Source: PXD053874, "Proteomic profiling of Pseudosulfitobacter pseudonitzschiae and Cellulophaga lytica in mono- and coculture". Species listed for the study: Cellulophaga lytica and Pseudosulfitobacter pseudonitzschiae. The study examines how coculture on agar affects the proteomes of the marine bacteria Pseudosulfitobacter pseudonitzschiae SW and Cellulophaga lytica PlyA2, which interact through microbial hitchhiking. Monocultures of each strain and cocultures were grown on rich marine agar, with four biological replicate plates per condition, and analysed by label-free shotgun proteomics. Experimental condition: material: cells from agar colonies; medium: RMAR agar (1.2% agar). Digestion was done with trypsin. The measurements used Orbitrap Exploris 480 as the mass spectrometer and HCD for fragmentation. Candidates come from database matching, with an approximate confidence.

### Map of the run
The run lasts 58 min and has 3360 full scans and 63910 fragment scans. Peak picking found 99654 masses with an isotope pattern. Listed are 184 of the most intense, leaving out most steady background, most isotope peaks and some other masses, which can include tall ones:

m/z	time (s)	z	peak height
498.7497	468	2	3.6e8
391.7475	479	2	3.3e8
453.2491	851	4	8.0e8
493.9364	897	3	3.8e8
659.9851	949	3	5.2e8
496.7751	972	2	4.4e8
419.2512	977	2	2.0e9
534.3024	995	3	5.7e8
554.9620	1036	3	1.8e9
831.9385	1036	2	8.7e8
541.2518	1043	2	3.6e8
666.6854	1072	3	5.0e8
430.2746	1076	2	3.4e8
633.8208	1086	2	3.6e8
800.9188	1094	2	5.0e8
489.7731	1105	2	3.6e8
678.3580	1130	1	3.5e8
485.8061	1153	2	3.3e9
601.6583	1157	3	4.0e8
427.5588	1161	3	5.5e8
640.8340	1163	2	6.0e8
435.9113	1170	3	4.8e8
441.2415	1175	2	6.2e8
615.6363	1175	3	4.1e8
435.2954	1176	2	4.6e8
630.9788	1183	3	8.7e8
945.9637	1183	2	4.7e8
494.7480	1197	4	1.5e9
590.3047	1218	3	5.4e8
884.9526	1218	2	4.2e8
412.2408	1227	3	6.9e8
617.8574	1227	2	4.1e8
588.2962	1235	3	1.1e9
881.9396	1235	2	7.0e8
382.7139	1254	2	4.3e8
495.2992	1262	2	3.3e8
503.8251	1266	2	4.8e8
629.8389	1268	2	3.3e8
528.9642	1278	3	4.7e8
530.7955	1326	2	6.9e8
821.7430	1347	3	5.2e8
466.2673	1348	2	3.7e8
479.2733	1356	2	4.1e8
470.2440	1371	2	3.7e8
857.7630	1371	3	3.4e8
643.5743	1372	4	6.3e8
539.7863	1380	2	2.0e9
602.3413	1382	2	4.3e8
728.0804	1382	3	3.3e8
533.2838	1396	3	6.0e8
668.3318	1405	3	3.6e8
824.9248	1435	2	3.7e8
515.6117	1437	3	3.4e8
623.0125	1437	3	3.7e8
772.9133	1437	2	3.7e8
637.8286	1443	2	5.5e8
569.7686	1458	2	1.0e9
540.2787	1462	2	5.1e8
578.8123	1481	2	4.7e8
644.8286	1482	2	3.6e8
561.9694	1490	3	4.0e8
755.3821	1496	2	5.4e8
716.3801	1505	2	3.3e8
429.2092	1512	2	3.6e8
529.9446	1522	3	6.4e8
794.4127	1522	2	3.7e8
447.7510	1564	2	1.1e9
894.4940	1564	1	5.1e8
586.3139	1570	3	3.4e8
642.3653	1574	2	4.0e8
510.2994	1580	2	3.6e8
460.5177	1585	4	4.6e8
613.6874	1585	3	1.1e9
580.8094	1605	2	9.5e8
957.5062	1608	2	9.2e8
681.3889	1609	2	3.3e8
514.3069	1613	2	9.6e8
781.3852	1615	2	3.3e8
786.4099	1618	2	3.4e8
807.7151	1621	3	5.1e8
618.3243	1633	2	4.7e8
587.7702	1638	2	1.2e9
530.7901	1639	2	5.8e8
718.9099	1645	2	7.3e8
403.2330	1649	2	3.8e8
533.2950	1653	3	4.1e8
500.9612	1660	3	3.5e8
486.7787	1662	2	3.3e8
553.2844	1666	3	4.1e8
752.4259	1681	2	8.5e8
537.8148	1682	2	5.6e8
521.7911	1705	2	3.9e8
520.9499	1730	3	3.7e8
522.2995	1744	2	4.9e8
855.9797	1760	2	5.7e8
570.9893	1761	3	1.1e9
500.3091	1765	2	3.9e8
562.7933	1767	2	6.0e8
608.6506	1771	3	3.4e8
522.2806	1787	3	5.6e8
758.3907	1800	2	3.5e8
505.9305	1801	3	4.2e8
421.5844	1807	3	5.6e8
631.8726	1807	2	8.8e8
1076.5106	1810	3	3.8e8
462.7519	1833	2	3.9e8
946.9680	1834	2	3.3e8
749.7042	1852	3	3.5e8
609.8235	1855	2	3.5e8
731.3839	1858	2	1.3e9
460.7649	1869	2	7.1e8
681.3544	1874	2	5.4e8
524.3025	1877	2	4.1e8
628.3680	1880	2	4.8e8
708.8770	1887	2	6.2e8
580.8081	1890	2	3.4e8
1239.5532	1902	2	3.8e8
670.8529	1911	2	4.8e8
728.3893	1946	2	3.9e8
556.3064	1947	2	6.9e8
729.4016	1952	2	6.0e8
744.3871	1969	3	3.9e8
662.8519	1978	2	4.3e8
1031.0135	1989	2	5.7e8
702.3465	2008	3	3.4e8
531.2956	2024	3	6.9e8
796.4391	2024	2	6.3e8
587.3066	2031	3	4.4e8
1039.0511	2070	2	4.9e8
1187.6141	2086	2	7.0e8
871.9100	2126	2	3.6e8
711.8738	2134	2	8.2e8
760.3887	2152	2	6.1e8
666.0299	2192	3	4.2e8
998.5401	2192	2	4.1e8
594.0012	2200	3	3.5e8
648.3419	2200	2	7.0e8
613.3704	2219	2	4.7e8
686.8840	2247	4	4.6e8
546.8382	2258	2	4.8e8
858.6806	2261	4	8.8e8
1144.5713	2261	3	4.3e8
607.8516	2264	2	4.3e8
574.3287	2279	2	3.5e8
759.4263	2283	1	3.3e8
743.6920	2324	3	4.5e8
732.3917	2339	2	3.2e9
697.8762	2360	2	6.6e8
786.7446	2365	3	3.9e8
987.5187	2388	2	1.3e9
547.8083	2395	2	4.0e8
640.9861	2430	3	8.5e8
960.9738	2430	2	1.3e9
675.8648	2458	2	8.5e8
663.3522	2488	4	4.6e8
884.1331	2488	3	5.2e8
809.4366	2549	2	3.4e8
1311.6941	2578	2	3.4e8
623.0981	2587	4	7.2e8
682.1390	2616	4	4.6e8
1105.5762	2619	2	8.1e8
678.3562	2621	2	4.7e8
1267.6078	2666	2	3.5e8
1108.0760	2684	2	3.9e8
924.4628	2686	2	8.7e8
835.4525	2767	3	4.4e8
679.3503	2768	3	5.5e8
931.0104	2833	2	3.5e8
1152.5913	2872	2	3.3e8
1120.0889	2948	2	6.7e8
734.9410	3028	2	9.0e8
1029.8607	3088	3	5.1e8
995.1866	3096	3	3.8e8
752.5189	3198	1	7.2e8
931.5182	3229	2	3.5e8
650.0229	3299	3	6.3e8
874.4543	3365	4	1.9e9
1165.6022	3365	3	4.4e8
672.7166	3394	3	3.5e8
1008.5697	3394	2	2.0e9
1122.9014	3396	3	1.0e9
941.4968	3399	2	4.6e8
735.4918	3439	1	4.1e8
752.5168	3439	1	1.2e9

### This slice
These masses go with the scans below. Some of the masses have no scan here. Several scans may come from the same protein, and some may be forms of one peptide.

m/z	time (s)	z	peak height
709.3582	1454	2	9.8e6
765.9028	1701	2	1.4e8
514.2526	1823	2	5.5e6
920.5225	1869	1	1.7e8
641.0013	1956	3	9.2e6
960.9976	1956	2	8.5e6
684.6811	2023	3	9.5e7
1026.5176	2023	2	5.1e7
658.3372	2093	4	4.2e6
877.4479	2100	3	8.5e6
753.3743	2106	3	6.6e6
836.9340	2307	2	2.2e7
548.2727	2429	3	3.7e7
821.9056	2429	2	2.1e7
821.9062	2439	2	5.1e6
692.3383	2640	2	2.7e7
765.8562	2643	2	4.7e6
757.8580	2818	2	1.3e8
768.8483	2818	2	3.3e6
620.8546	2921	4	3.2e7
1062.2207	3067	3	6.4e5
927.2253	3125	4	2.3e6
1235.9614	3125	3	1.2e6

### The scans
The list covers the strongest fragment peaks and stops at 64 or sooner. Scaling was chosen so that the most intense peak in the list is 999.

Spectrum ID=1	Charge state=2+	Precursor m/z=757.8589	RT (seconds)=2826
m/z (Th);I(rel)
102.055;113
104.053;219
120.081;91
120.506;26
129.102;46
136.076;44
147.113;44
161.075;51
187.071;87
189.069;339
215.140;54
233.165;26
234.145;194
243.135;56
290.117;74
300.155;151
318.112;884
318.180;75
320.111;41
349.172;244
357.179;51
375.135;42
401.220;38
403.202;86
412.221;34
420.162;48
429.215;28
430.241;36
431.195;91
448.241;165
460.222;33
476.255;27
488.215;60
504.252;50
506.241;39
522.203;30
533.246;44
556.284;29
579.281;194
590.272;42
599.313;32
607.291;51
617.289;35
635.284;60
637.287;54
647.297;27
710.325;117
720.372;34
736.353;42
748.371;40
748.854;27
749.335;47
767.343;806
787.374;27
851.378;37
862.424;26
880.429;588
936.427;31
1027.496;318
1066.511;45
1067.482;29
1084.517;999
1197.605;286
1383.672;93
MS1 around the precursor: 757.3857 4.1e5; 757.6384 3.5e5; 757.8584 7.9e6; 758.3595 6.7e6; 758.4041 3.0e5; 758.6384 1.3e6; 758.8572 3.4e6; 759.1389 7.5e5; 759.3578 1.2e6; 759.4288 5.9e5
Top candidate: MGELGFLGMMVDSK - 0.99
Marked peaks:
mz,ion
147.113,y1
234.145,y2
349.172,y3
448.241,y4
579.281,y5
710.325,y6
767.343,y7
880.429,y8
1027.496,y9
1084.517,y10
1197.605,y11
1383.672,y13
189.069,b2
318.112,b3
431.195,b4
488.215,b5
635.284,b6
748.371,b7
936.427,b9
1067.482,b10
129.102,y1-H2O
862.424,y8-H2O
1066.511,y10-H2O
787.374,b8-H2O
161.075,a2
290.117,a3
403.202,a4
460.222,a5
607.291,a6
720.372,a7
748.854,parent-H2O^2+
187.071,int. GE
215.140,int. EL-CO
243.135,int. EL
300.155,int. GEL
318.180,int. LGF
320.111,int. GMM
357.179,int. GELG
102.055,imm(E)
104.053,imm(M)
120.081,imm(F)

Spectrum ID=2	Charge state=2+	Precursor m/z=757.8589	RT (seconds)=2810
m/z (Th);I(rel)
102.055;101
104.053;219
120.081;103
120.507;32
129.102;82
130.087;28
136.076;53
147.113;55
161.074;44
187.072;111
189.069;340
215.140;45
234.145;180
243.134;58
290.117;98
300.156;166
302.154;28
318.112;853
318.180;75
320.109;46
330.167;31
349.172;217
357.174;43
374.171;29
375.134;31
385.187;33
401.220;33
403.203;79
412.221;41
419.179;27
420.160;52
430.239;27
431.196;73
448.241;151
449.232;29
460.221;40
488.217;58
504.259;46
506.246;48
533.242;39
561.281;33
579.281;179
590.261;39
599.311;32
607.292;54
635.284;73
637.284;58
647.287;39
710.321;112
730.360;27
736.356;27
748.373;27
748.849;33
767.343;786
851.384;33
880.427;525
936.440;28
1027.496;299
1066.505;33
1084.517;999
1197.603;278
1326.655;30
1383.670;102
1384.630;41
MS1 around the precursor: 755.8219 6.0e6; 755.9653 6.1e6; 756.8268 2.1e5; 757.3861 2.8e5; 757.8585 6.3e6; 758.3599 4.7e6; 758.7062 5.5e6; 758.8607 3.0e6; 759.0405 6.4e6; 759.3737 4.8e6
Same precursor as scan 1 and at about the same time. The peaks in common include scan 1's y5, y6, y7, y8, y9, y10, y11 and y13.
Top candidate: MGELGFLGMMVDSK - 0.99
Marked peaks:
mz,ion
147.113,y1
234.145,y2
349.172,y3
448.241,y4
579.281,y5
710.321,y6
767.343,y7
880.427,y8
1027.496,y9
1084.517,y10
1197.603,y11
1326.655,y12
1383.670,y13
189.069,b2
318.112,b3
431.196,b4
488.217,b5
635.284,b6
748.373,b7
936.440,b9
129.102,y1-H2O
130.087,y1-NH3
1066.505,y10-H2O
730.360,b7-H2O
161.074,a2
290.117,a3
403.203,a4
460.221,a5
607.292,a6
748.849,parent-H2O^2+
187.072,int. GE
215.140,int. EL-CO
243.134,int. EL
300.156,int. GEL
302.154,int. LGM
318.180,int. LGF
320.109,int. GMM
357.174,int. GELG
419.179,int. GMMV
102.055,imm(E)
104.053,imm(M)
120.081,imm(F)

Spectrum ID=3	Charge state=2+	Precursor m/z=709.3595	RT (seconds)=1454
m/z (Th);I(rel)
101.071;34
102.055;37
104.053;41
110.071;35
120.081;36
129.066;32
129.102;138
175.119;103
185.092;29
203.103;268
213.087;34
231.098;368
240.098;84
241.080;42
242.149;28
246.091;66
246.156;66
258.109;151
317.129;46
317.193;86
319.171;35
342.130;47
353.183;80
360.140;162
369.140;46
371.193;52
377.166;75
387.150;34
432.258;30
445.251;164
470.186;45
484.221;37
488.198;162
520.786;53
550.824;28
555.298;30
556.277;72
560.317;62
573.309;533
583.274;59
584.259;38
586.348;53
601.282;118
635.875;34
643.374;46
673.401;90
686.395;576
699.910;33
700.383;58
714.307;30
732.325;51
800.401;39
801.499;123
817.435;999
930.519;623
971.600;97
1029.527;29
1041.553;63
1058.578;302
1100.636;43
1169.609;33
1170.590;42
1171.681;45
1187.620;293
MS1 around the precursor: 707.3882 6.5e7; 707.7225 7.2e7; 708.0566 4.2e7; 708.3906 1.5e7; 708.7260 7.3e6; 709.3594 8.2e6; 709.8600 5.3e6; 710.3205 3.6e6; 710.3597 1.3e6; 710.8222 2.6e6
Top candidate: TEEQLMIQQAAR - 0.99
Marked peaks:
mz,ion
175.119,y1
246.156,y2
317.193,y3
445.251,y4
573.309,y5
686.395,y6
817.435,y7
930.519,y8
1058.578,y9
1187.620,y10
231.098,b2
360.140,b3
488.198,b4
601.282,b5
732.325,b6
800.401,y7-NH3
1041.553,y9-NH3
1169.609,y10-H2O
1170.590,y10-NH3
213.087,b2-H2O
342.130,b3-H2O
470.186,b4-H2O
583.274,b5-H2O
584.259,b5-NH3
714.307,b6-H2O
203.103,a2
240.098,int. EQ-H2O
242.149,int. QL
258.109,int. EQ
353.183,int. EQL-H2O
369.140,int. EEQ-H2O
371.193,int. EQL
387.150,int. EEQ
101.071,imm(Q)
102.055,imm(E)
104.053,imm(M)

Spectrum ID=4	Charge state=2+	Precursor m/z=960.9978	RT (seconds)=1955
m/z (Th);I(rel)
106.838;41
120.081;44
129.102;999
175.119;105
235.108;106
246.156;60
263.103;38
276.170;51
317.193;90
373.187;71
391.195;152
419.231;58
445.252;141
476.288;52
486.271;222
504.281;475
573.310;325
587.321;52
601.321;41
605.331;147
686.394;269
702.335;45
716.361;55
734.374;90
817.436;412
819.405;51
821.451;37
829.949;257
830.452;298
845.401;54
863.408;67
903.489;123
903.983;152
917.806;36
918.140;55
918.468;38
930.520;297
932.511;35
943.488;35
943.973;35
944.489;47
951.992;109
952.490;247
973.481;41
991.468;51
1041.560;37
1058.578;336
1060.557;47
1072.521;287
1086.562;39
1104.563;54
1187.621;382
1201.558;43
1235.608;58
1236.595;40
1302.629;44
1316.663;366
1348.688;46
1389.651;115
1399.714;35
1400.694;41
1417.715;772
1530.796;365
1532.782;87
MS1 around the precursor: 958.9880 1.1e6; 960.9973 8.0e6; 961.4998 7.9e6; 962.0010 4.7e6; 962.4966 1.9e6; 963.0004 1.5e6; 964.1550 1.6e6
Against scan 3, the neutral mass is about 503.28 Da heavier. The peaks in common include that scan's y3, y4, y5, y6, y7, y8, y9 and y10. Moved by the same mass: scan 3's b2 to 734.374 (b6 here), b3 to 863.408 (b7 here), b4 to 991.468 (b8 here), b5 to 1104.563 (b9 here), b6 to 1235.608 (b10 here).
Top candidate: DFKLTEEQLMIQQAAR - 0.99
Marked peaks:
mz,ion
175.119,y1
246.156,y2
317.193,y3
445.252,y4
573.310,y5
686.394,y6
817.436,y7
930.520,y8
1058.578,y9
1187.621,y10
1316.663,y11
1417.715,y12
1530.796,y13
829.949,y14^2+
903.489,y15^2+
263.103,b2
391.195,b3
504.281,b4
605.331,b5
734.374,b6
863.408,b7
991.468,b8
1104.563,b9
1235.608,b10
1348.688,b11
1041.560,y9-NH3
1400.694,y12-NH3
373.187,b3-H2O
486.271,b4-H2O
587.321,b5-H2O
716.361,b6-H2O
845.401,b7-H2O
235.108,a2
476.288,a4
951.992,parent-H2O^2+
952.490,parent-NH3^2+
276.170,int. FK
120.081,imm(F)
830.452,y14^2+ M+1
903.983,y15^2+ M+1
Probably mixed in: FTIGISTEPGVMQNAAER/2 at m/z 960.98, with b4 419.231, y10 1072.521, y11 1201.558, y13 1389.651

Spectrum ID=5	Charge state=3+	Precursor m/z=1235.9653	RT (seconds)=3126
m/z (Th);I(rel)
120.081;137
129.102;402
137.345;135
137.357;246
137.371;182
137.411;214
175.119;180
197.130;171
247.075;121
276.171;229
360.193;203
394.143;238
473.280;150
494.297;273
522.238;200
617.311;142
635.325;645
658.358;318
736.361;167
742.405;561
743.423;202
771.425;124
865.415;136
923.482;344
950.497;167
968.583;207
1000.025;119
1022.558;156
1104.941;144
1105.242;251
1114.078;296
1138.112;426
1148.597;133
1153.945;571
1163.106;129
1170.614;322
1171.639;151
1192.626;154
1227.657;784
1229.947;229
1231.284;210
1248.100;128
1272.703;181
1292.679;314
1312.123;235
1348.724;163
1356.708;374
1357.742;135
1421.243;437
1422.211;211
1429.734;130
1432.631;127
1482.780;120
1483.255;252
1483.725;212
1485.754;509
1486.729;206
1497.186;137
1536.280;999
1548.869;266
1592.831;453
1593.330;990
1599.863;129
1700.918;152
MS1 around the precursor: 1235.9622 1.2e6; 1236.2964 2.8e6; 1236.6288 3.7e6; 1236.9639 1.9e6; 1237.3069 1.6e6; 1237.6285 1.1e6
Top candidate: MDFKLTEEQLMIQQAARDFAQNELLPEVIER - 0.99
Marked peaks:
mz,ion
175.119,y1
742.405,y6
968.583,y8
950.497,y16^2+
1114.078,y19^2+
1170.614,y20^2+
1292.679,y22^2+
1356.708,y23^2+
1421.243,y24^2+
1485.754,y25^2+
1536.280,y26^2+
1592.831,y27^2+
247.075,b2
394.143,b3
522.238,b4
635.325,b5
736.361,b6
865.415,b7
1248.100,b21^2+
617.311,b5-H2O
1229.947,parent-H2O^3+
276.171,int. FK
120.081,imm(F)
1593.330,y27^2+ M+1

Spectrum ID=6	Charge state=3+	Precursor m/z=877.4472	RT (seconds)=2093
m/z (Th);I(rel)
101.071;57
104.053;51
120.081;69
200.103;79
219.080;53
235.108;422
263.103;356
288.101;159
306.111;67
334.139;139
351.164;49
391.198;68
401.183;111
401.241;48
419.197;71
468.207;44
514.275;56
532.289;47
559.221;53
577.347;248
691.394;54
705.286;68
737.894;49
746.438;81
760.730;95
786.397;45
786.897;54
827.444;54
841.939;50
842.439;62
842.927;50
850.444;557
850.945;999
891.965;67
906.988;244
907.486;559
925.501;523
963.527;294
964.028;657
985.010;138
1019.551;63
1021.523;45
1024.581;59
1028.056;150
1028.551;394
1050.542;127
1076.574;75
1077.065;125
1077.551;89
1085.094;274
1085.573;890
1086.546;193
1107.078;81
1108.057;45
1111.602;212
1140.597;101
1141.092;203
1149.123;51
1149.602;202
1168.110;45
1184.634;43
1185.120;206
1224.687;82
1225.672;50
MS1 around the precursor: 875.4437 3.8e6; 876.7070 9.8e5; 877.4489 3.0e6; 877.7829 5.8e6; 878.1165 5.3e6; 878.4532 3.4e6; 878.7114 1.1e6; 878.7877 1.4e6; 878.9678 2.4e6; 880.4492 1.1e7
Top candidate: DFAQNELLPEVIERDDAQRFPK - 0.90
Marked peaks:
mz,ion
746.438,y6
850.444,y14^2+
906.988,y15^2+
963.527,y16^2+
1028.056,y17^2+
1184.634,y20^2+
263.103,b2
334.139,b3
705.286,b6
841.939,y14-NH3^2+
1019.551,y17-NH3^2+
1140.597,y19-NH3^2+
559.221,b5-NH3
235.108,a2
101.071,imm(Q)
120.081,imm(F)
842.439,y14-NH3^2+ M+1
850.945,y14^2+ M+1
964.028,y16^2+ M+1
1141.092,y19-NH3^2+ M+1

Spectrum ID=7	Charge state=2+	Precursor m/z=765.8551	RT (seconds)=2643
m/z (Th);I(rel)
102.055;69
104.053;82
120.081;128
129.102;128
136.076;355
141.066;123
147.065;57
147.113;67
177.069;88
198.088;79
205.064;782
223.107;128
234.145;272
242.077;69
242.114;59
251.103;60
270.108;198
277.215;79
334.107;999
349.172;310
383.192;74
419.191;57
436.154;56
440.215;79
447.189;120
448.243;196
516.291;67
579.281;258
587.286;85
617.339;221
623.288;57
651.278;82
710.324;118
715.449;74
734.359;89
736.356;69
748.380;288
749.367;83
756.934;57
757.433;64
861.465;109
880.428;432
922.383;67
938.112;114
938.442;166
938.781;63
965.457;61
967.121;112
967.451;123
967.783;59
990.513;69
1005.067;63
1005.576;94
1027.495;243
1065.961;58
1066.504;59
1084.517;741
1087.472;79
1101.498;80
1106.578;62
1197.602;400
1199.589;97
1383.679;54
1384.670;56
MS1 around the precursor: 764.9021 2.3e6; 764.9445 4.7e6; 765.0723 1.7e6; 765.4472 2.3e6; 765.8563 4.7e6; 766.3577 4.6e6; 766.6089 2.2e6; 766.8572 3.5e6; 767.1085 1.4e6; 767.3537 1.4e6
Relative to scan 1, this peptide measures about 15.99 Da heavier. Shared peaks include scan 1's y4, y5, y6, y8, y9, y10, y11 and y13. Shifted by that mass: that scan's b2 to 205.064, b3 to 334.107, b4 to 447.189, b6 to 651.278.
Top candidate: M[+15.9949]GELGFLGMMVDSK - 0.99
Marked peaks:
mz,ion
147.113,y1
234.145,y2
349.172,y3
448.243,y4
579.281,y5
710.324,y6
880.428,y8
1027.495,y9
1084.517,y10
1197.602,y11
1383.679,y13
205.064,b2
334.107,b3
447.189,b4
651.278,b6
129.102,y1-H2O
1066.504,y10-H2O
141.066,b2-CH4SO
270.108,b3-CH4SO
383.192,b4-CH4SO
440.215,b5-CH4SO
587.286,b6-CH4SO
177.069,a2
623.288,a6
102.055,imm(E)
104.053,imm(M)
120.081,imm(F)

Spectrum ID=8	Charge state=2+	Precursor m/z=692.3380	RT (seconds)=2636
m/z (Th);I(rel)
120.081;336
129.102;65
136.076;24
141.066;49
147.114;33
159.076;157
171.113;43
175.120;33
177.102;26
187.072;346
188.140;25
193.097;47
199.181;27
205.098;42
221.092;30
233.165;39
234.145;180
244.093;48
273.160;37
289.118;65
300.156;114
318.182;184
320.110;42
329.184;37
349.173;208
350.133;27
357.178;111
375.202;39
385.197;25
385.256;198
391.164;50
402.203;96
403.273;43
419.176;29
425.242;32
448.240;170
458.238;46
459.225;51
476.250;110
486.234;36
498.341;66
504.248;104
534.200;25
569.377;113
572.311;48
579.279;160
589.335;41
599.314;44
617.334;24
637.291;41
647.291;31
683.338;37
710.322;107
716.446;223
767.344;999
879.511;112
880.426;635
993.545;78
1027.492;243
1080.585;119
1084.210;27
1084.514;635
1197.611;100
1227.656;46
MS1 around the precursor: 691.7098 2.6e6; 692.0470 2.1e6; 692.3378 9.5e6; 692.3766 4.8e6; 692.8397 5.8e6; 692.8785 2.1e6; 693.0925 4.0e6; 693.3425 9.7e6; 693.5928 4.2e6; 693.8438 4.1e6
Relative to scan 1, the neutral mass is about 131.04 Da lighter. Shared peaks include that scan's y4, y5, y6, y7, y8, y9, y10 and y11. Shifted by that mass: scan 1's b3 to 187.072 (b2 here), b4 to 300.156 (b3 here), b5 to 357.178 (b4 here), b6 to 504.248 (b5 here), b7 to 617.334 (b6 here).
Top candidate: GELGFLGMMVDSK - 0.99
Marked peaks:
mz,ion
147.114,y1
234.145,y2
349.173,y3
448.240,y4
579.279,y5
710.322,y6
767.344,y7
880.426,y8
1027.492,y9
1084.514,y10
1197.611,y11
599.314,y11^2+
187.072,b2
300.156,b3
357.178,b4
504.248,b5
617.334,b6
129.102,y1-H2O
486.234,b5-H2O
159.076,a2
329.184,a4
476.250,a5
589.335,a6
683.338,parent-H2O^2+
171.113,int. LG
177.102,int. GF-CO
205.098,int. GF
318.182,int. LGF
320.110,int. GMM
375.202,int. GFLG
419.176,int. GMMV
120.081,imm(F)

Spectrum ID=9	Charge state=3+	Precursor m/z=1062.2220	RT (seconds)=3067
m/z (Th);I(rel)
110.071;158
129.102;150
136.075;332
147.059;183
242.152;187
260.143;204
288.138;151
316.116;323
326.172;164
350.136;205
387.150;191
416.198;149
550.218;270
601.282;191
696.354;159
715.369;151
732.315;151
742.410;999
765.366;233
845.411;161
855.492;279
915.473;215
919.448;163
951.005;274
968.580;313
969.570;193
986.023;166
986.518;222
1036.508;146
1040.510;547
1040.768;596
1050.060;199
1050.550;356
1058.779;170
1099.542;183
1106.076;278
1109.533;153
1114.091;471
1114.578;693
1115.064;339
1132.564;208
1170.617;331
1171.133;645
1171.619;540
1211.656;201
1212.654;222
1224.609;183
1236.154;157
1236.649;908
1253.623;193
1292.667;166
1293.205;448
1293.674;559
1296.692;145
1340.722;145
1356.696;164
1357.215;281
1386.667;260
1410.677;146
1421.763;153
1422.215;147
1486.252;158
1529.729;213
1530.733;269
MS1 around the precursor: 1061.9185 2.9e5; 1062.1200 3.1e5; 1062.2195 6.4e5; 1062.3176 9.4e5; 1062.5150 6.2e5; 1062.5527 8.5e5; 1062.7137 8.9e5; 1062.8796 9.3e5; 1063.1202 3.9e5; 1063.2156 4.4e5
Compared with scan 5, the neutral mass is about 521.23 Da lighter. Shared peaks include scan 5's y6, y8, y19^2+, y20^2+ and y22^2+.
Top candidate: LTEEQLMIQQAARDFAQNELLPEVIER - 0.90
Marked peaks:
mz,ion
742.410,y6
855.492,y7
968.580,y8
1211.656,y10
986.023,y17^2+
1050.060,y18^2+
1114.091,y19^2+
1170.617,y20^2+
1236.154,y21^2+
1292.667,y22^2+
601.282,b5
845.411,b7
1356.696,b12
326.172,b3-H2O
696.354,b6-H2O
387.150,int. EEQ
986.518,y17^2+ M+1
1212.654,y10 M+1

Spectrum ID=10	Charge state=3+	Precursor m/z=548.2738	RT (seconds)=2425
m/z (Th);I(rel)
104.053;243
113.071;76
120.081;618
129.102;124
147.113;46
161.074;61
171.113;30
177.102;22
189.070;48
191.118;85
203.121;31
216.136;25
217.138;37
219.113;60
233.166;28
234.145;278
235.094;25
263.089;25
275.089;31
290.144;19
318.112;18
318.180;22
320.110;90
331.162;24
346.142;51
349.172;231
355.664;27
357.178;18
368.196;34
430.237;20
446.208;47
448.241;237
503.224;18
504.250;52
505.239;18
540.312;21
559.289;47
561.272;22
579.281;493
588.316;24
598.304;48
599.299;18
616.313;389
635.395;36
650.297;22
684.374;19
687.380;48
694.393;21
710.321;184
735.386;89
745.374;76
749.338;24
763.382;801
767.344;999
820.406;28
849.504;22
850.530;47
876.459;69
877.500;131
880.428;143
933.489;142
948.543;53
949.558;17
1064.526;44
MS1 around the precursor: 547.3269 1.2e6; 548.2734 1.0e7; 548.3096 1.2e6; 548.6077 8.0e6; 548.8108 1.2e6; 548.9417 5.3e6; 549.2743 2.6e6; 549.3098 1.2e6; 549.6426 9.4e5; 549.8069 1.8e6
Against scan 1, this peptide measures about 128.10 Da heavier. The peaks in common include that scan's y1, y2, y3, y4, y5, y6, y7 and y8. Shifted by that mass: scan 1's b3 to 446.208 (b4 here), b4 to 559.289 (b5 here), b5 to 616.313 (b6 here), b6 to 763.382 (b7 here), b7 to 876.459 (b8 here).
Top candidate: KMGELGFLGMMVDSK - 0.99
Marked peaks:
mz,ion
147.113,y1
234.145,y2
349.172,y3
448.241,y4
579.281,y5
290.144,y5^2+
710.321,y6
355.664,y6^2+
767.344,y7
880.428,y8
599.299,y11^2+
446.208,b4
559.289,b5
616.313,b6
763.382,b7
876.459,b8
933.489,b9
1064.526,b10
129.102,y1-H2O
216.136,y2-H2O
331.162,y3-H2O
561.272,y5-H2O
749.338,y7-H2O
598.304,b6-H2O
745.374,b7-H2O
588.316,a6
735.386,a7
161.074,int. MG-CO
171.113,int. LG
189.070,int. MG
235.094,int. MM-CO
263.089,int. MM
318.112,int. MGE
318.180,int. LGF
320.110,int. GMM
346.142,int. MVD
357.178,int. GELG
104.053,imm(M)
120.081,imm(F)

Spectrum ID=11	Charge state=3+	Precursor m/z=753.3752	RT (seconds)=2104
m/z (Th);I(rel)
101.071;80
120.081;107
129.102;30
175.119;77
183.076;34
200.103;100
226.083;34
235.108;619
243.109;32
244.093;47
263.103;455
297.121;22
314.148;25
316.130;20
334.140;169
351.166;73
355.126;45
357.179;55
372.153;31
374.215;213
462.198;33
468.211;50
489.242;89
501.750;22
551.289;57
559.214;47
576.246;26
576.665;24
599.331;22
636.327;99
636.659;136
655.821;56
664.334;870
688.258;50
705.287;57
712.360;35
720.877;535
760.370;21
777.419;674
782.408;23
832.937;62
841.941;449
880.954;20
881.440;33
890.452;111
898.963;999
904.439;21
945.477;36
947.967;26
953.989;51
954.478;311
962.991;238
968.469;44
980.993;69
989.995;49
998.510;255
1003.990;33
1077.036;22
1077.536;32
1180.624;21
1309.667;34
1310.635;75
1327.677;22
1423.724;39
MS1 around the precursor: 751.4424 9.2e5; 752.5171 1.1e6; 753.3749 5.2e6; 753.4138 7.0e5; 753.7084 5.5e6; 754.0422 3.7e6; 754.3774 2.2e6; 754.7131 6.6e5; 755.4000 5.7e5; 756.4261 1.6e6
Compared with scan 6, this peptide measures about 372.22 Da lighter. Shared peaks include that scan's b2, b3 and b6. Moved by the same mass, divided by the ion's charge: scan 6's y6 to 374.215 (y3 here), y14^2+ to 664.334 (y11^2+ here), y15^2+ to 720.877 (y12^2+ here), y16^2+ to 777.419 (y13^2+ here), y17^2+ to 841.941 (y14^2+ here).
Top candidate: DFAQNELLPEVIERDDAQR - 0.99
Marked peaks:
mz,ion
175.119,y1
374.215,y3
489.242,y4
760.370,y6
501.750,y8^2+
551.289,y9^2+
664.334,y11^2+
720.877,y12^2+
777.419,y13^2+
841.941,y14^2+
898.963,y15^2+
962.991,y16^2+
998.510,y17^2+
263.103,b2
334.140,b3
462.198,b4
576.246,b5
705.287,b6
1310.635,y11-NH3
655.821,y11-NH3^2+
1423.724,y12-NH3
712.360,y12-NH3^2+
832.937,y14-H2O^2+
890.452,y15-NH3^2+
953.989,y16-H2O^2+
954.478,y16-NH3^2+
989.995,y17-NH3^2+
316.130,b3-H2O
559.214,b5-NH3
688.258,b6-NH3
235.108,a2
200.103,int. AQ
226.083,int. NE-H2O
243.109,int. QN
244.093,int. NE
314.148,int. AQN
357.179,int. NEL
372.153,int. QNE
101.071,imm(Q)
120.081,imm(F)

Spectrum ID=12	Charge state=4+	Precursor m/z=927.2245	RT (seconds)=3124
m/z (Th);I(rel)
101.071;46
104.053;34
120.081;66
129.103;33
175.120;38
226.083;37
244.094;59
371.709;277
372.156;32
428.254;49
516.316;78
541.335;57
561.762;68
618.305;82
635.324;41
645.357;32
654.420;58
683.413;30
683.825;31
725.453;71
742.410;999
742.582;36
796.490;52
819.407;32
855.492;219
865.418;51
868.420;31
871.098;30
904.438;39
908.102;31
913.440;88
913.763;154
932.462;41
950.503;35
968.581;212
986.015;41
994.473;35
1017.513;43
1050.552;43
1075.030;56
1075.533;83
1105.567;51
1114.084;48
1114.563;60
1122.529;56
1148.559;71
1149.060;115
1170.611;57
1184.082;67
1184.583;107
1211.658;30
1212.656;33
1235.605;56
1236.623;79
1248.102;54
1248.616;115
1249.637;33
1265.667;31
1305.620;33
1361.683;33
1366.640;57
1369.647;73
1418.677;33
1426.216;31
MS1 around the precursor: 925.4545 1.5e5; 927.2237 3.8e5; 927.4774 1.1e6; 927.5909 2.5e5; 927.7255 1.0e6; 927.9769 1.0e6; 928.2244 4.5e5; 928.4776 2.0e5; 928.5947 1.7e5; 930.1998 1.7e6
The same neutral mass as scan 5, at another charge and at about the same time. Shared peaks include that scan's b7, b21^2+, y1, y6, y8, y16^2+, y19^2+ and y20^2+.
Top candidate: MDFKLTEEQLMIQQAARDFAQNELLPEVIER - 0.99
Marked peaks:
mz,ion
175.120,y1
516.316,y4
645.357,y5
742.410,y6
371.709,y6^2+
855.492,y7
428.254,y7^2+
968.581,y8
1211.658,y10
950.503,y16^2+
986.015,y17^2+
1114.084,y19^2+
1170.611,y20^2+
635.324,b5
865.418,b7
994.473,b8
1122.529,b9
561.762,b9^2+
1235.605,b10
618.305,b10^2+
1366.640,b11
683.825,b11^2+
868.420,b14^2+
1017.513,b17^2+
1075.030,b18^2+
1148.559,b19^2+
1184.082,b20^2+
1248.102,b21^2+
1369.647,b23^2+
913.440,b23^3+
1426.216,b24^2+
1105.567,y19-NH3^2+
226.083,int. NE-H2O
244.094,int. NE
101.071,imm(Q)
104.053,imm(M)
120.081,imm(F)
1075.533,b18^2+ M+1
1149.060,b19^2+ M+1
1184.583,b20^2+ M+1
1212.656,y10 M+1

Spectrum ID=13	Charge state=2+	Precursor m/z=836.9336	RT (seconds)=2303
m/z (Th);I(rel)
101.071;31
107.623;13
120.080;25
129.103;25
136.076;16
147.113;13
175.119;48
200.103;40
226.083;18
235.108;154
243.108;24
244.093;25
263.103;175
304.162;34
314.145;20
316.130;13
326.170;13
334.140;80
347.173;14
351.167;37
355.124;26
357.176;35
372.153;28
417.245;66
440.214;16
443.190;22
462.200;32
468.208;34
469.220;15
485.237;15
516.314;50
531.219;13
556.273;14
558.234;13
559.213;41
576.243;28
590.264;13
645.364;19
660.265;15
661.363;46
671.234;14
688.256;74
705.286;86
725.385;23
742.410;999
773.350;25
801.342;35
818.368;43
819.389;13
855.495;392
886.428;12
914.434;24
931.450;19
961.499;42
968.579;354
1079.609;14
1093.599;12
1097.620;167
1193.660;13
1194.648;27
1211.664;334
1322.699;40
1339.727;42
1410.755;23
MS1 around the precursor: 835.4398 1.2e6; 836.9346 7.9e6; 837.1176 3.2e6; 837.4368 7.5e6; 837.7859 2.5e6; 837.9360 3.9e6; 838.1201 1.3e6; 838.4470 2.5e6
Relative to scan 11, this peptide measures about 585.25 Da lighter. The peaks in common include scan 11's b2, b3, b4, b5, b6 and y1.
Top candidate: DFAQNELLPEVIER - 0.99
Marked peaks:
mz,ion
175.119,y1
304.162,y2
417.245,y3
516.314,y4
645.364,y5
742.410,y6
855.495,y7
968.579,y8
1097.620,y9
1211.664,y10
1339.727,y11
1410.755,y12
263.103,b2
334.140,b3
462.200,b4
576.243,b5
705.286,b6
818.368,b7
931.450,b8
725.385,y6-NH3
1079.609,y9-H2O
1193.660,y10-H2O
1194.648,y10-NH3
1322.699,y11-NH3
661.363,y11-H2O^2+
316.130,b3-H2O
558.234,b5-H2O
559.213,b5-NH3
688.256,b6-NH3
801.342,b7-NH3
914.434,b8-NH3
235.108,a2
200.103,int. AQ
226.083,int. NE-H2O
243.108,int. QN
244.093,int. NE
314.145,int. AQN
326.170,int. PEV
347.173,int. FAQ
357.176,int. NEL
372.153,int. QNE
443.190,int. AQNE
485.237,int. QNEL
101.071,imm(Q)
120.080,imm(F)

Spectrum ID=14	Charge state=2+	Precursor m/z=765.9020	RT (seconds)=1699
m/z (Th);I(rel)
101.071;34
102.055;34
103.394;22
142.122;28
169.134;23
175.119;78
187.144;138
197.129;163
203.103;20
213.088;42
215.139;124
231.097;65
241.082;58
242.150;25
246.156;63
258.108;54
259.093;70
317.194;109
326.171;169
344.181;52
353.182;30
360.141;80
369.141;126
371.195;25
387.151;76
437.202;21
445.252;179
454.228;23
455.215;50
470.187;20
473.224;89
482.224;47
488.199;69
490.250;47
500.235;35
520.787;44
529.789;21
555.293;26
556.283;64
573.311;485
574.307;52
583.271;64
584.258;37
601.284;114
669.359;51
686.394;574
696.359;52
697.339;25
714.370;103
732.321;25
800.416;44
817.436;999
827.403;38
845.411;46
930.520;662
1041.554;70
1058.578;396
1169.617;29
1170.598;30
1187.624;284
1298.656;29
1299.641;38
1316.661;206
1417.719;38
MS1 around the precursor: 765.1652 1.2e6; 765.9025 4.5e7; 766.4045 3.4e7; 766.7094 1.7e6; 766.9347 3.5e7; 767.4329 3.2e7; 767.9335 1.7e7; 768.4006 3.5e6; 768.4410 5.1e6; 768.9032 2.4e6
Against scan 3, this peptide measures about 113.09 Da heavier. Shared peaks include scan 3's y3, y4, y5, y6, y7, y8, y9 and y10. Shifted by that mass: that scan's b2 to 344.181 (b3 here), b3 to 473.224 (b4 here), b4 to 601.284 (b5 here), b5 to 714.370 (b6 here), b6 to 845.411 (b7 here).
Top candidate: LTEEQLMIQQAAR - 0.99
Marked peaks:
mz,ion
175.119,y1
246.156,y2
317.194,y3
445.252,y4
573.311,y5
686.394,y6
817.436,y7
930.520,y8
1058.578,y9
529.789,y9^2+
1187.624,y10
1316.661,y11
1417.719,y12
215.139,b2
344.181,b3
473.224,b4
601.284,b5
714.370,b6
845.411,b7
556.283,y5-NH3
800.416,y7-NH3
1041.554,y9-NH3
1169.617,y10-H2O
1170.598,y10-NH3
1298.656,y11-H2O
1299.641,y11-NH3
197.129,b2-H2O
326.171,b3-H2O
455.215,b4-H2O
583.271,b5-H2O
584.258,b5-NH3
696.359,b6-H2O
697.339,b6-NH3
827.403,b7-H2O
187.144,a2
203.103,int. TE-CO
213.088,int. TE-H2O
231.097,int. TE
241.082,int. EE-H2O
242.150,int. QL
258.108,int. EQ
259.093,int. EE
353.182,int. EQL-H2O
360.141,int. TEE
369.141,int. EEQ-H2O
371.195,int. EQL
387.151,int. EEQ
488.199,int. TEEQ
500.235,int. EEQL
101.071,imm(Q)
102.055,imm(E)

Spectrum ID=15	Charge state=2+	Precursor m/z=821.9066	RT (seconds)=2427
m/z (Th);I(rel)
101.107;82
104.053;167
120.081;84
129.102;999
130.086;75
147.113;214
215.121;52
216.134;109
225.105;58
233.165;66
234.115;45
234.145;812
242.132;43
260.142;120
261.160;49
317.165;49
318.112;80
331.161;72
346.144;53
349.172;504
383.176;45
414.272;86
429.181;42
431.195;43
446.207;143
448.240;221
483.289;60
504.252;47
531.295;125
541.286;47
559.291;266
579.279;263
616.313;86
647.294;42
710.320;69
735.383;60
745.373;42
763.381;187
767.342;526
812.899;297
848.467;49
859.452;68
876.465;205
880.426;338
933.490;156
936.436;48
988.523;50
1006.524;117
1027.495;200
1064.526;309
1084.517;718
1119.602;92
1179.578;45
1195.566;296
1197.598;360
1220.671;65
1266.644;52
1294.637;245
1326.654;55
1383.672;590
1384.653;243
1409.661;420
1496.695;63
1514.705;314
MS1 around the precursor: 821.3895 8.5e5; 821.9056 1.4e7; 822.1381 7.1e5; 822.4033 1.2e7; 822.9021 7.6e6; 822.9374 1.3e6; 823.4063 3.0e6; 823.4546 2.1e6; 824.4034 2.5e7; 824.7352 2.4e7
The same neutral mass as scan 10, in a different charge state and at about the same time. Shared peaks include scan 10's y1, y2, y3, y4, y5, y6, y7 and y8.
Top candidate: KMGELGFLGMMVDSK - 0.99
Marked peaks:
mz,ion
147.113,y1
234.145,y2
349.172,y3
448.240,y4
579.279,y5
710.320,y6
767.342,y7
880.426,y8
1027.495,y9
1084.517,y10
1197.598,y11
1326.654,y12
1383.672,y13
1514.705,y14
260.142,b2
317.165,b3
446.207,b4
559.291,b5
616.313,b6
763.381,b7
876.465,b8
933.490,b9
1064.526,b10
1195.566,b11
1294.637,b12
1409.661,b13
1496.695,b14
129.102,y1-H2O
130.086,y1-NH3
216.134,y2-H2O
331.161,y3-H2O
242.132,b2-H2O
429.181,b4-NH3
541.286,b5-H2O
745.373,b7-H2O
101.107,a1
531.295,a5
735.383,a7
848.467,a8
1266.644,a12
812.899,parent-H2O^2+
318.112,int. MGE
346.144,int. MVD
431.195,int. MGEL
104.053,imm(M)
120.081,imm(F)
Probably mixed in: LFYTLFDTQTPVAK/2 at m/z 822.44, with b2 261.160, y4 414.272, y8 859.452, y9 1006.524, y10 1119.602

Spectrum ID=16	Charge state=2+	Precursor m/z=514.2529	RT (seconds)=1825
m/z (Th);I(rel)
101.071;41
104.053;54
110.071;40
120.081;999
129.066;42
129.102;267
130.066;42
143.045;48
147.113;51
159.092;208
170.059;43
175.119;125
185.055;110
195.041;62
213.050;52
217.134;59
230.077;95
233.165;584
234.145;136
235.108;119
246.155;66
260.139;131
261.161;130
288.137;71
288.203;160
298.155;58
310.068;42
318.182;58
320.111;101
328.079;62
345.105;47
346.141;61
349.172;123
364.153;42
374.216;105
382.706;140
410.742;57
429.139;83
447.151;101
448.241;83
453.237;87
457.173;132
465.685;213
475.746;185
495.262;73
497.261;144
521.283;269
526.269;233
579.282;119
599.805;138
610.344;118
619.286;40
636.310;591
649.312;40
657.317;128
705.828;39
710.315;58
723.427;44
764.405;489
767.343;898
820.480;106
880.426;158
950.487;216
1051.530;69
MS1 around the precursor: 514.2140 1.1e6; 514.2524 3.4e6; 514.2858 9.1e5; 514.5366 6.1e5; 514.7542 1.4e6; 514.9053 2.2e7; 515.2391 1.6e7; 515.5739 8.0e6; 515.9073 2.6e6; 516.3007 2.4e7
Against scan 8, the neutral mass is about 356.17 Da lighter. Shared peaks include scan 8's y1, y2, y3, y4, y5, y7 and y8. Moved by the same mass: that scan's b6 to 261.161 (b2 here).
Top candidate: FLGMMVDSK - 0.99
Marked peaks:
mz,ion
147.113,y1
234.145,y2
349.172,y3
448.241,y4
579.282,y5
767.343,y7
880.426,y8
261.161,b2
318.182,b3
129.102,y1-H2O
233.165,a2
320.111,int. GMM
346.141,int. MVD
104.053,imm(M)
120.081,imm(F)

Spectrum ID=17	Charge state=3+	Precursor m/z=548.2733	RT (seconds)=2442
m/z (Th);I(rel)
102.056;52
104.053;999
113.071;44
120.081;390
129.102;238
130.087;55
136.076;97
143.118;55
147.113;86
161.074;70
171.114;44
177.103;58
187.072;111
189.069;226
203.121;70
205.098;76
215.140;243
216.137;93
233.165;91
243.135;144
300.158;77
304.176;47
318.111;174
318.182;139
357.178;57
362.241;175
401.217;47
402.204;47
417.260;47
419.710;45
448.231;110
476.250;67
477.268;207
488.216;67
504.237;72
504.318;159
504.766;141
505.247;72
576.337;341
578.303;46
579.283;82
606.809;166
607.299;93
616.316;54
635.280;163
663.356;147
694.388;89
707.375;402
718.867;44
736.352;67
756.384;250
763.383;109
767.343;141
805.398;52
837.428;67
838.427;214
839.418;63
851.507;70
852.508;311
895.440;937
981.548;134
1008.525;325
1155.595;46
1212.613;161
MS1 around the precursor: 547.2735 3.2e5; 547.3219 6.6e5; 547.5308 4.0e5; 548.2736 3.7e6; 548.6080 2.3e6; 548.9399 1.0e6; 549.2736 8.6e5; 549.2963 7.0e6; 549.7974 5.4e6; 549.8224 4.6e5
Same neutral mass and time as scan 10, whose b6, b7, y4, y5 and y7 are here too. So this is probably the same peptide, though this scan can't settle it alone.
Top candidate: no confident match

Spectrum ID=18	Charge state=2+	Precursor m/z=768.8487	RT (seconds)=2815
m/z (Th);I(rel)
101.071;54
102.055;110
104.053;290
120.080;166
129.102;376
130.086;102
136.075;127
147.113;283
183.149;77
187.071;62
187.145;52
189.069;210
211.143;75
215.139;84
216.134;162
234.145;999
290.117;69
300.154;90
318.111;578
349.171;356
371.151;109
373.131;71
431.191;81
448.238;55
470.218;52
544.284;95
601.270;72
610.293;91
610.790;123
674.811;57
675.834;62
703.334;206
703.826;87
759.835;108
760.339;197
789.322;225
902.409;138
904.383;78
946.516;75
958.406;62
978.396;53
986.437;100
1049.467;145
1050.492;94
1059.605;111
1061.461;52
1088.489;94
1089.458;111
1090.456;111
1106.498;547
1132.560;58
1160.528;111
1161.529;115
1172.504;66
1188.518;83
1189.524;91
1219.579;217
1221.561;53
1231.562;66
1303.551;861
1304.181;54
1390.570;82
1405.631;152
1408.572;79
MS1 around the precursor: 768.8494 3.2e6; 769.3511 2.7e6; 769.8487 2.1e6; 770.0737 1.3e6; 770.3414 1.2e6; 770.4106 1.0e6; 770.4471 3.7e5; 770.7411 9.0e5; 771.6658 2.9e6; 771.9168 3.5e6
Compared with scan 1, this peptide measures about 21.98 Da heavier. Shared peaks include scan 1's b2, b3, b4, y1 and y2. Moved by the same mass: that scan's y3 to 371.151, y4 to 470.218, y5 to 601.270, y7 to 789.322, y8 to 902.409.
Top candidate: MGELGFLGMMVDSK with a sodium ion in place of a proton (+21.982 Da); the site is not settled - 0.90
Marked peaks:
mz,ion
147.113,y1
234.145,y2
371.151,y3
470.218,y4
601.270,y5
789.322,y7
902.409,y8
1049.467,y9
1106.498,y10
1219.579,y11
610.293,y11^2+
674.811,y12^2+
1405.631,y13
703.334,y13^2+
189.069,b2
318.111,b3
431.191,b4
1303.551,b12
1390.570,b13
129.102,y1-H2O
130.086,y1-NH3
216.134,y2-H2O
1088.489,y10-H2O
1089.458,y10-NH3
290.117,a3
759.835,parent-H2O^2+
760.339,parent-NH3^2+
187.071,int. GE
300.154,int. GEL
102.055,imm(E)
104.053,imm(M)
120.080,imm(F)
610.790,y11^2+ M+1
1090.456,y10-NH3 M+1

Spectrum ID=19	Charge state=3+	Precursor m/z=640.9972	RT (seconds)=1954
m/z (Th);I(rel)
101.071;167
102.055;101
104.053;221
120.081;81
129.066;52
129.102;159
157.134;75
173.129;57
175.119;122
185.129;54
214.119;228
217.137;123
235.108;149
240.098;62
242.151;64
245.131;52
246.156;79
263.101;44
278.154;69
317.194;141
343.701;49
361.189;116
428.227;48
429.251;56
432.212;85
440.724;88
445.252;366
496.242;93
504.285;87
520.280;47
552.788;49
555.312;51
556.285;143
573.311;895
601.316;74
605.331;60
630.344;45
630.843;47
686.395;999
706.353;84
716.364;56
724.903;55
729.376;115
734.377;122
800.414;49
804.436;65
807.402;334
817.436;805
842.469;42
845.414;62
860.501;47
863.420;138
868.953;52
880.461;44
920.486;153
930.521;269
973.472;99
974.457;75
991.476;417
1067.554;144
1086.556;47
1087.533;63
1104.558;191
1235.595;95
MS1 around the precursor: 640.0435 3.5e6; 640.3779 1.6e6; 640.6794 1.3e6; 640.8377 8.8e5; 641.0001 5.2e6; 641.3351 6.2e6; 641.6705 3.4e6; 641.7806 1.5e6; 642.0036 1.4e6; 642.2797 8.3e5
Same neutral mass as scan 4, in a different charge state and at about the same time. The peaks in common include scan 4's y1, y2, y3, y4, y5, y6, y7 and y8.
Top candidate: DFKLTEEQLMIQQAAR - 0.90
Marked peaks:
mz,ion
175.119,y1
246.156,y2
317.194,y3
445.252,y4
573.311,y5
686.395,y6
343.701,y6^2+
817.436,y7
930.521,y8
263.101,b2
504.285,b4
605.331,b5
734.377,b6
863.420,b7
432.212,b7^2+
991.476,b8
496.242,b8^2+
1104.558,b9
552.788,b9^2+
1235.595,b10
428.227,y4-NH3
556.285,y5-NH3
800.414,y7-NH3
716.364,b6-H2O
845.414,b7-H2O
973.472,b8-H2O
974.457,b8-NH3
1086.556,b9-H2O
1087.533,b9-NH3
235.108,a2
217.137,int. LM-CO
242.151,int. QL
245.131,int. LM
101.071,imm(Q)
102.055,imm(E)
104.053,imm(M)
120.081,imm(F)

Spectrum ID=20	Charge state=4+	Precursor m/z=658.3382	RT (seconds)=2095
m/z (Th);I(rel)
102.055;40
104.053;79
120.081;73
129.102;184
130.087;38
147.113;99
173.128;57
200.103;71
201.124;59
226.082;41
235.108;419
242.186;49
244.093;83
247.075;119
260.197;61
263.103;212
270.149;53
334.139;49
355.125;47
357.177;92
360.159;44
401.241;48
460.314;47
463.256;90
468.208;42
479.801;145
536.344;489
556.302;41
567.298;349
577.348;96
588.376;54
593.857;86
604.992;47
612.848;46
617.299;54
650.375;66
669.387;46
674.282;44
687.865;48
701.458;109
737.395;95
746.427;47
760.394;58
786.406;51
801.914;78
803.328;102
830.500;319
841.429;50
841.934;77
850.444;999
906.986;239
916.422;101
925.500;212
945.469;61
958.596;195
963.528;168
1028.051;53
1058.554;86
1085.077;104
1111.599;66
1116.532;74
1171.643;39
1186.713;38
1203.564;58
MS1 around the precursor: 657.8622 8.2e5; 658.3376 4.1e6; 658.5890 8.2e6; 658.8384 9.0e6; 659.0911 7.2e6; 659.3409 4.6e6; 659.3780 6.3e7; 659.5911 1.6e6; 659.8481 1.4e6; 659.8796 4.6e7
Same neutral mass as scan 6, at another charge and at about the same time. Recurring here: scan 6's b2, b3, y6, y14^2+, y15^2+, y16^2+ and y17^2+.
Top candidate: DFAQNELLPEVIERDDAQRFPK - 0.99
Marked peaks:
mz,ion
147.113,y1
746.427,y6
687.865,y11^2+
737.395,y12^2+
801.914,y13^2+
850.444,y14^2+
567.298,y14^3+
906.986,y15^2+
604.992,y15^3+
963.528,y16^2+
1028.051,y17^2+
1085.077,y18^2+
263.103,b2
334.139,b3
129.102,y1-H2O
130.087,y1-NH3
841.934,y14-NH3^2+
235.108,a2
200.103,int. AQ
226.082,int. NE-H2O
244.093,int. NE
357.177,int. NEL
102.055,imm(E)
120.081,imm(F)

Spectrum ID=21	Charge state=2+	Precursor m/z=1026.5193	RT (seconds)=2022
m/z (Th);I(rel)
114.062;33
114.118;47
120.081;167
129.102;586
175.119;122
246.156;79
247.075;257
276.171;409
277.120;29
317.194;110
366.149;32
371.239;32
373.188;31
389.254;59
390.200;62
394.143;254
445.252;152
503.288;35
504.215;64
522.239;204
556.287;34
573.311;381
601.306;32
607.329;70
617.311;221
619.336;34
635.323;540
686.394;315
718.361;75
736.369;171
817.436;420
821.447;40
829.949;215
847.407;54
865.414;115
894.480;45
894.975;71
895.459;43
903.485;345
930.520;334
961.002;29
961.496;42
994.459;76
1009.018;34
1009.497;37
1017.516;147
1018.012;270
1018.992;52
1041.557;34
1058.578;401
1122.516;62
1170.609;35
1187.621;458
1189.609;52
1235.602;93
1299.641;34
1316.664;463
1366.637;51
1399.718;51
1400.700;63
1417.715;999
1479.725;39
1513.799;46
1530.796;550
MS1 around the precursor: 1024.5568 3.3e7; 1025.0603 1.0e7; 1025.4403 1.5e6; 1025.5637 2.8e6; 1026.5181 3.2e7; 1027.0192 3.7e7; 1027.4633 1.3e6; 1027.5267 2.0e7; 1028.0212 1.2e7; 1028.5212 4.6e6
Relative to scan 4, this peptide measures about 131.04 Da heavier. Shared peaks include that scan's y8, y9, y10, y11, y12, y13, y14^2+ and y15^2+. Moved by the same mass: that scan's b2 to 394.143 (b3 here), b3 to 522.239 (b4 here), b4 to 635.323 (b5 here), b5 to 736.369 (b6 here), b6 to 865.414 (b7 here).
Top candidate: MDFKLTEEQLMIQQAAR - 0.99
Marked peaks:
mz,ion
175.119,y1
246.156,y2
317.194,y3
445.252,y4
573.311,y5
686.394,y6
817.436,y7
930.520,y8
1058.578,y9
1187.621,y10
1316.664,y11
1417.715,y12
1530.796,y13
829.949,y14^2+
903.485,y15^2+
961.002,y16^2+
247.075,b2
394.143,b3
522.239,b4
635.323,b5
736.369,b6
865.414,b7
994.459,b8
1122.516,b9
1235.602,b10
1366.637,b11
1479.725,b12
556.287,y5-NH3
1041.557,y9-NH3
1299.641,y11-NH3
894.480,y15-H2O^2+
894.975,y15-NH3^2+
617.311,b5-H2O
718.361,b6-H2O
847.407,b7-H2O
366.149,a3
607.329,a5
1017.516,parent-H2O^2+
1018.012,parent-NH3^2+
276.171,int. FK
373.188,int. QLM
389.254,int. FKL
120.081,imm(F)
961.496,y16^2+ M+1

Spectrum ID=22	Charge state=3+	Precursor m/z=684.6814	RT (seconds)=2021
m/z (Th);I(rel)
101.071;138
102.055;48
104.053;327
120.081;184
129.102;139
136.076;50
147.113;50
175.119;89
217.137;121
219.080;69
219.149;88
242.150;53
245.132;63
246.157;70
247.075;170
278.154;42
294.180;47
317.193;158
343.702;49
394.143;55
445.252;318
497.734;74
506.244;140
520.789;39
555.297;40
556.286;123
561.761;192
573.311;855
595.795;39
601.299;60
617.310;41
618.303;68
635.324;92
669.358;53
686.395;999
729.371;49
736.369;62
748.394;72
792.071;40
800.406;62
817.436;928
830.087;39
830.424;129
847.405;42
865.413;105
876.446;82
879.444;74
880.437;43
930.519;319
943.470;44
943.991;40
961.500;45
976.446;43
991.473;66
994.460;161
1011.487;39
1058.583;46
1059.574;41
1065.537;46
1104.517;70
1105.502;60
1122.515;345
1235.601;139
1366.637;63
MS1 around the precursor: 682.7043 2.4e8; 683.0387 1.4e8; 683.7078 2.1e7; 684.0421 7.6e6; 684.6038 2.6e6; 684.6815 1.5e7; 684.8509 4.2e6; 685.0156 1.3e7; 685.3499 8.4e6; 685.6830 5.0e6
The same neutral mass as scan 21, in a different charge state and at about the same time. The peaks in common include that scan's y2, y3, y4, y5, y6, y7, y8 and y9.
Top candidate: MDFKLTEEQLMIQQAAR - 0.99
Marked peaks:
mz,ion
175.119,y1
246.157,y2
317.193,y3
445.252,y4
573.311,y5
686.395,y6
343.702,y6^2+
817.436,y7
930.519,y8
1058.583,y9
247.075,b2
394.143,b3
635.324,b5
736.369,b6
865.413,b7
994.460,b8
497.734,b8^2+
1122.515,b9
561.761,b9^2+
1235.601,b10
618.303,b10^2+
1366.637,b11
556.286,y5-NH3
800.406,y7-NH3
617.310,b5-H2O
847.405,b7-H2O
976.446,b8-H2O
219.080,a2
217.137,int. LM-CO
242.150,int. QL
245.132,int. LM
101.071,imm(Q)
102.055,imm(E)
104.053,imm(M)
120.081,imm(F)

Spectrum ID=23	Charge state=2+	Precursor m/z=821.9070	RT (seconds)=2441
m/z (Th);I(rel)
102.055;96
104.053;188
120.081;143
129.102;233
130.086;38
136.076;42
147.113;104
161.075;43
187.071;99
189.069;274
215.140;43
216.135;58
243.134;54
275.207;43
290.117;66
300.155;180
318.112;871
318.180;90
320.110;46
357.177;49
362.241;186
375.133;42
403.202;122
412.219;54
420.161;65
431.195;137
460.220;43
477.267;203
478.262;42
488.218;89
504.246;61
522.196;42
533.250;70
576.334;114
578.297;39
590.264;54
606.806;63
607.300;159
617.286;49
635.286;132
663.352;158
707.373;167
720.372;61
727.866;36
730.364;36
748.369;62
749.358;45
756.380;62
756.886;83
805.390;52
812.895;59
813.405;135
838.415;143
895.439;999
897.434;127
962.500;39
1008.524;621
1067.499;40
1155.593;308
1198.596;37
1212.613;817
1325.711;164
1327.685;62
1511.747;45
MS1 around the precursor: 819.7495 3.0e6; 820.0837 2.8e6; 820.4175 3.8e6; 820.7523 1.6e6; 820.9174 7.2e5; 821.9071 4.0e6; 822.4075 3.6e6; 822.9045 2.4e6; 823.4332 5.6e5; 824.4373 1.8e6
Top candidate: no reliable match

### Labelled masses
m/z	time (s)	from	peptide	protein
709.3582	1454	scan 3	TEEQLMIQQAAR	Cyclohex-1-ene-1-carbonyl-CoA dehydrogenase (F0RDU7)
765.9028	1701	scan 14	LTEEQLMIQQAAR	Cyclohex-1-ene-1-carbonyl-CoA dehydrogenase (F0RDU7)
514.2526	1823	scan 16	FLGMMVDSK	Cyclohex-1-ene-1-carbonyl-CoA dehydrogenase (F0RDU7)
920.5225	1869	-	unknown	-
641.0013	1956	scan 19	DFKLTEEQLMIQQAAR	Cyclohex-1-ene-1-carbonyl-CoA dehydrogenase (F0RDU7)
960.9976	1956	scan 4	DFKLTEEQLMIQQAAR	Cyclohex-1-ene-1-carbonyl-CoA dehydrogenase (F0RDU7)
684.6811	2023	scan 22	MDFKLTEEQLMIQQAAR	Cyclohex-1-ene-1-carbonyl-CoA dehydrogenase (F0RDU7)
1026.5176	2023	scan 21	MDFKLTEEQLMIQQAAR	Cyclohex-1-ene-1-carbonyl-CoA dehydrogenase (F0RDU7)
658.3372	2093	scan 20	DFAQNELLPEVIERDDAQRFPK	Cyclohex-1-ene-1-carbonyl-CoA dehydrogenase (F0RDU7)
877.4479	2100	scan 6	DFAQNELLPEVIERDDAQRFPK	Cyclohex-1-ene-1-carbonyl-CoA dehydrogenase (F0RDU7)
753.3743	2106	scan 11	DFAQNELLPEVIERDDAQR	Cyclohex-1-ene-1-carbonyl-CoA dehydrogenase (F0RDU7)
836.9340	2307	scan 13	DFAQNELLPEVIER	Cyclohex-1-ene-1-carbonyl-CoA dehydrogenase (F0RDU7)
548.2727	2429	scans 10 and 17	KMGELGFLGMMVDSK	Cyclohex-1-ene-1-carbonyl-CoA dehydrogenase (F0RDU7)
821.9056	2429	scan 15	KMGELGFLGMMVDSK	Cyclohex-1-ene-1-carbonyl-CoA dehydrogenase (F0RDU7)
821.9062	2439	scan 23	unknown	-
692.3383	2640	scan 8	GELGFLGMMVDSK	Cyclohex-1-ene-1-carbonyl-CoA dehydrogenase (F0RDU7)
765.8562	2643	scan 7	M[+15.9949]GELGFLGMMVDSK	Cyclohex-1-ene-1-carbonyl-CoA dehydrogenase (F0RDU7)
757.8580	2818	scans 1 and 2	MGELGFLGMMVDSK	Cyclohex-1-ene-1-carbonyl-CoA dehydrogenase (F0RDU7)
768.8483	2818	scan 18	MGELGFLGMMVDSK with a sodium ion in place of a proton (+21.982 Da); the site is not settled	Cyclohex-1-ene-1-carbonyl-CoA dehydrogenase (F0RDU7)
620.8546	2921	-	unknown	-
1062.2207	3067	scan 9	LTEEQLMIQQAARDFAQNELLPEVIER	Cyclohex-1-ene-1-carbonyl-CoA dehydrogenase (F0RDU7)
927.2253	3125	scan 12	MDFKLTEEQLMIQQAARDFAQNELLPEVIER	Cyclohex-1-ene-1-carbonyl-CoA dehydrogenase (F0RDU7)
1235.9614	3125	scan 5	MDFKLTEEQLMIQQAARDFAQNELLPEVIER	Cyclohex-1-ene-1-carbonyl-CoA dehydrogenase (F0RDU7)

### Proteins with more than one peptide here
- Scans 1, 2, 3, 4, 5, 6, 7, 8, 9, 10, 11, 12, 13, 14, 15, 16, 18, 19, 20, 21 and 22: 13 peptides of Cyclohex-1-ene-1-carbonyl-CoA dehydrogenase (Celly_2036, F0RDU7). These scans cover residues 1-39 and 44-58 of its 380 residues.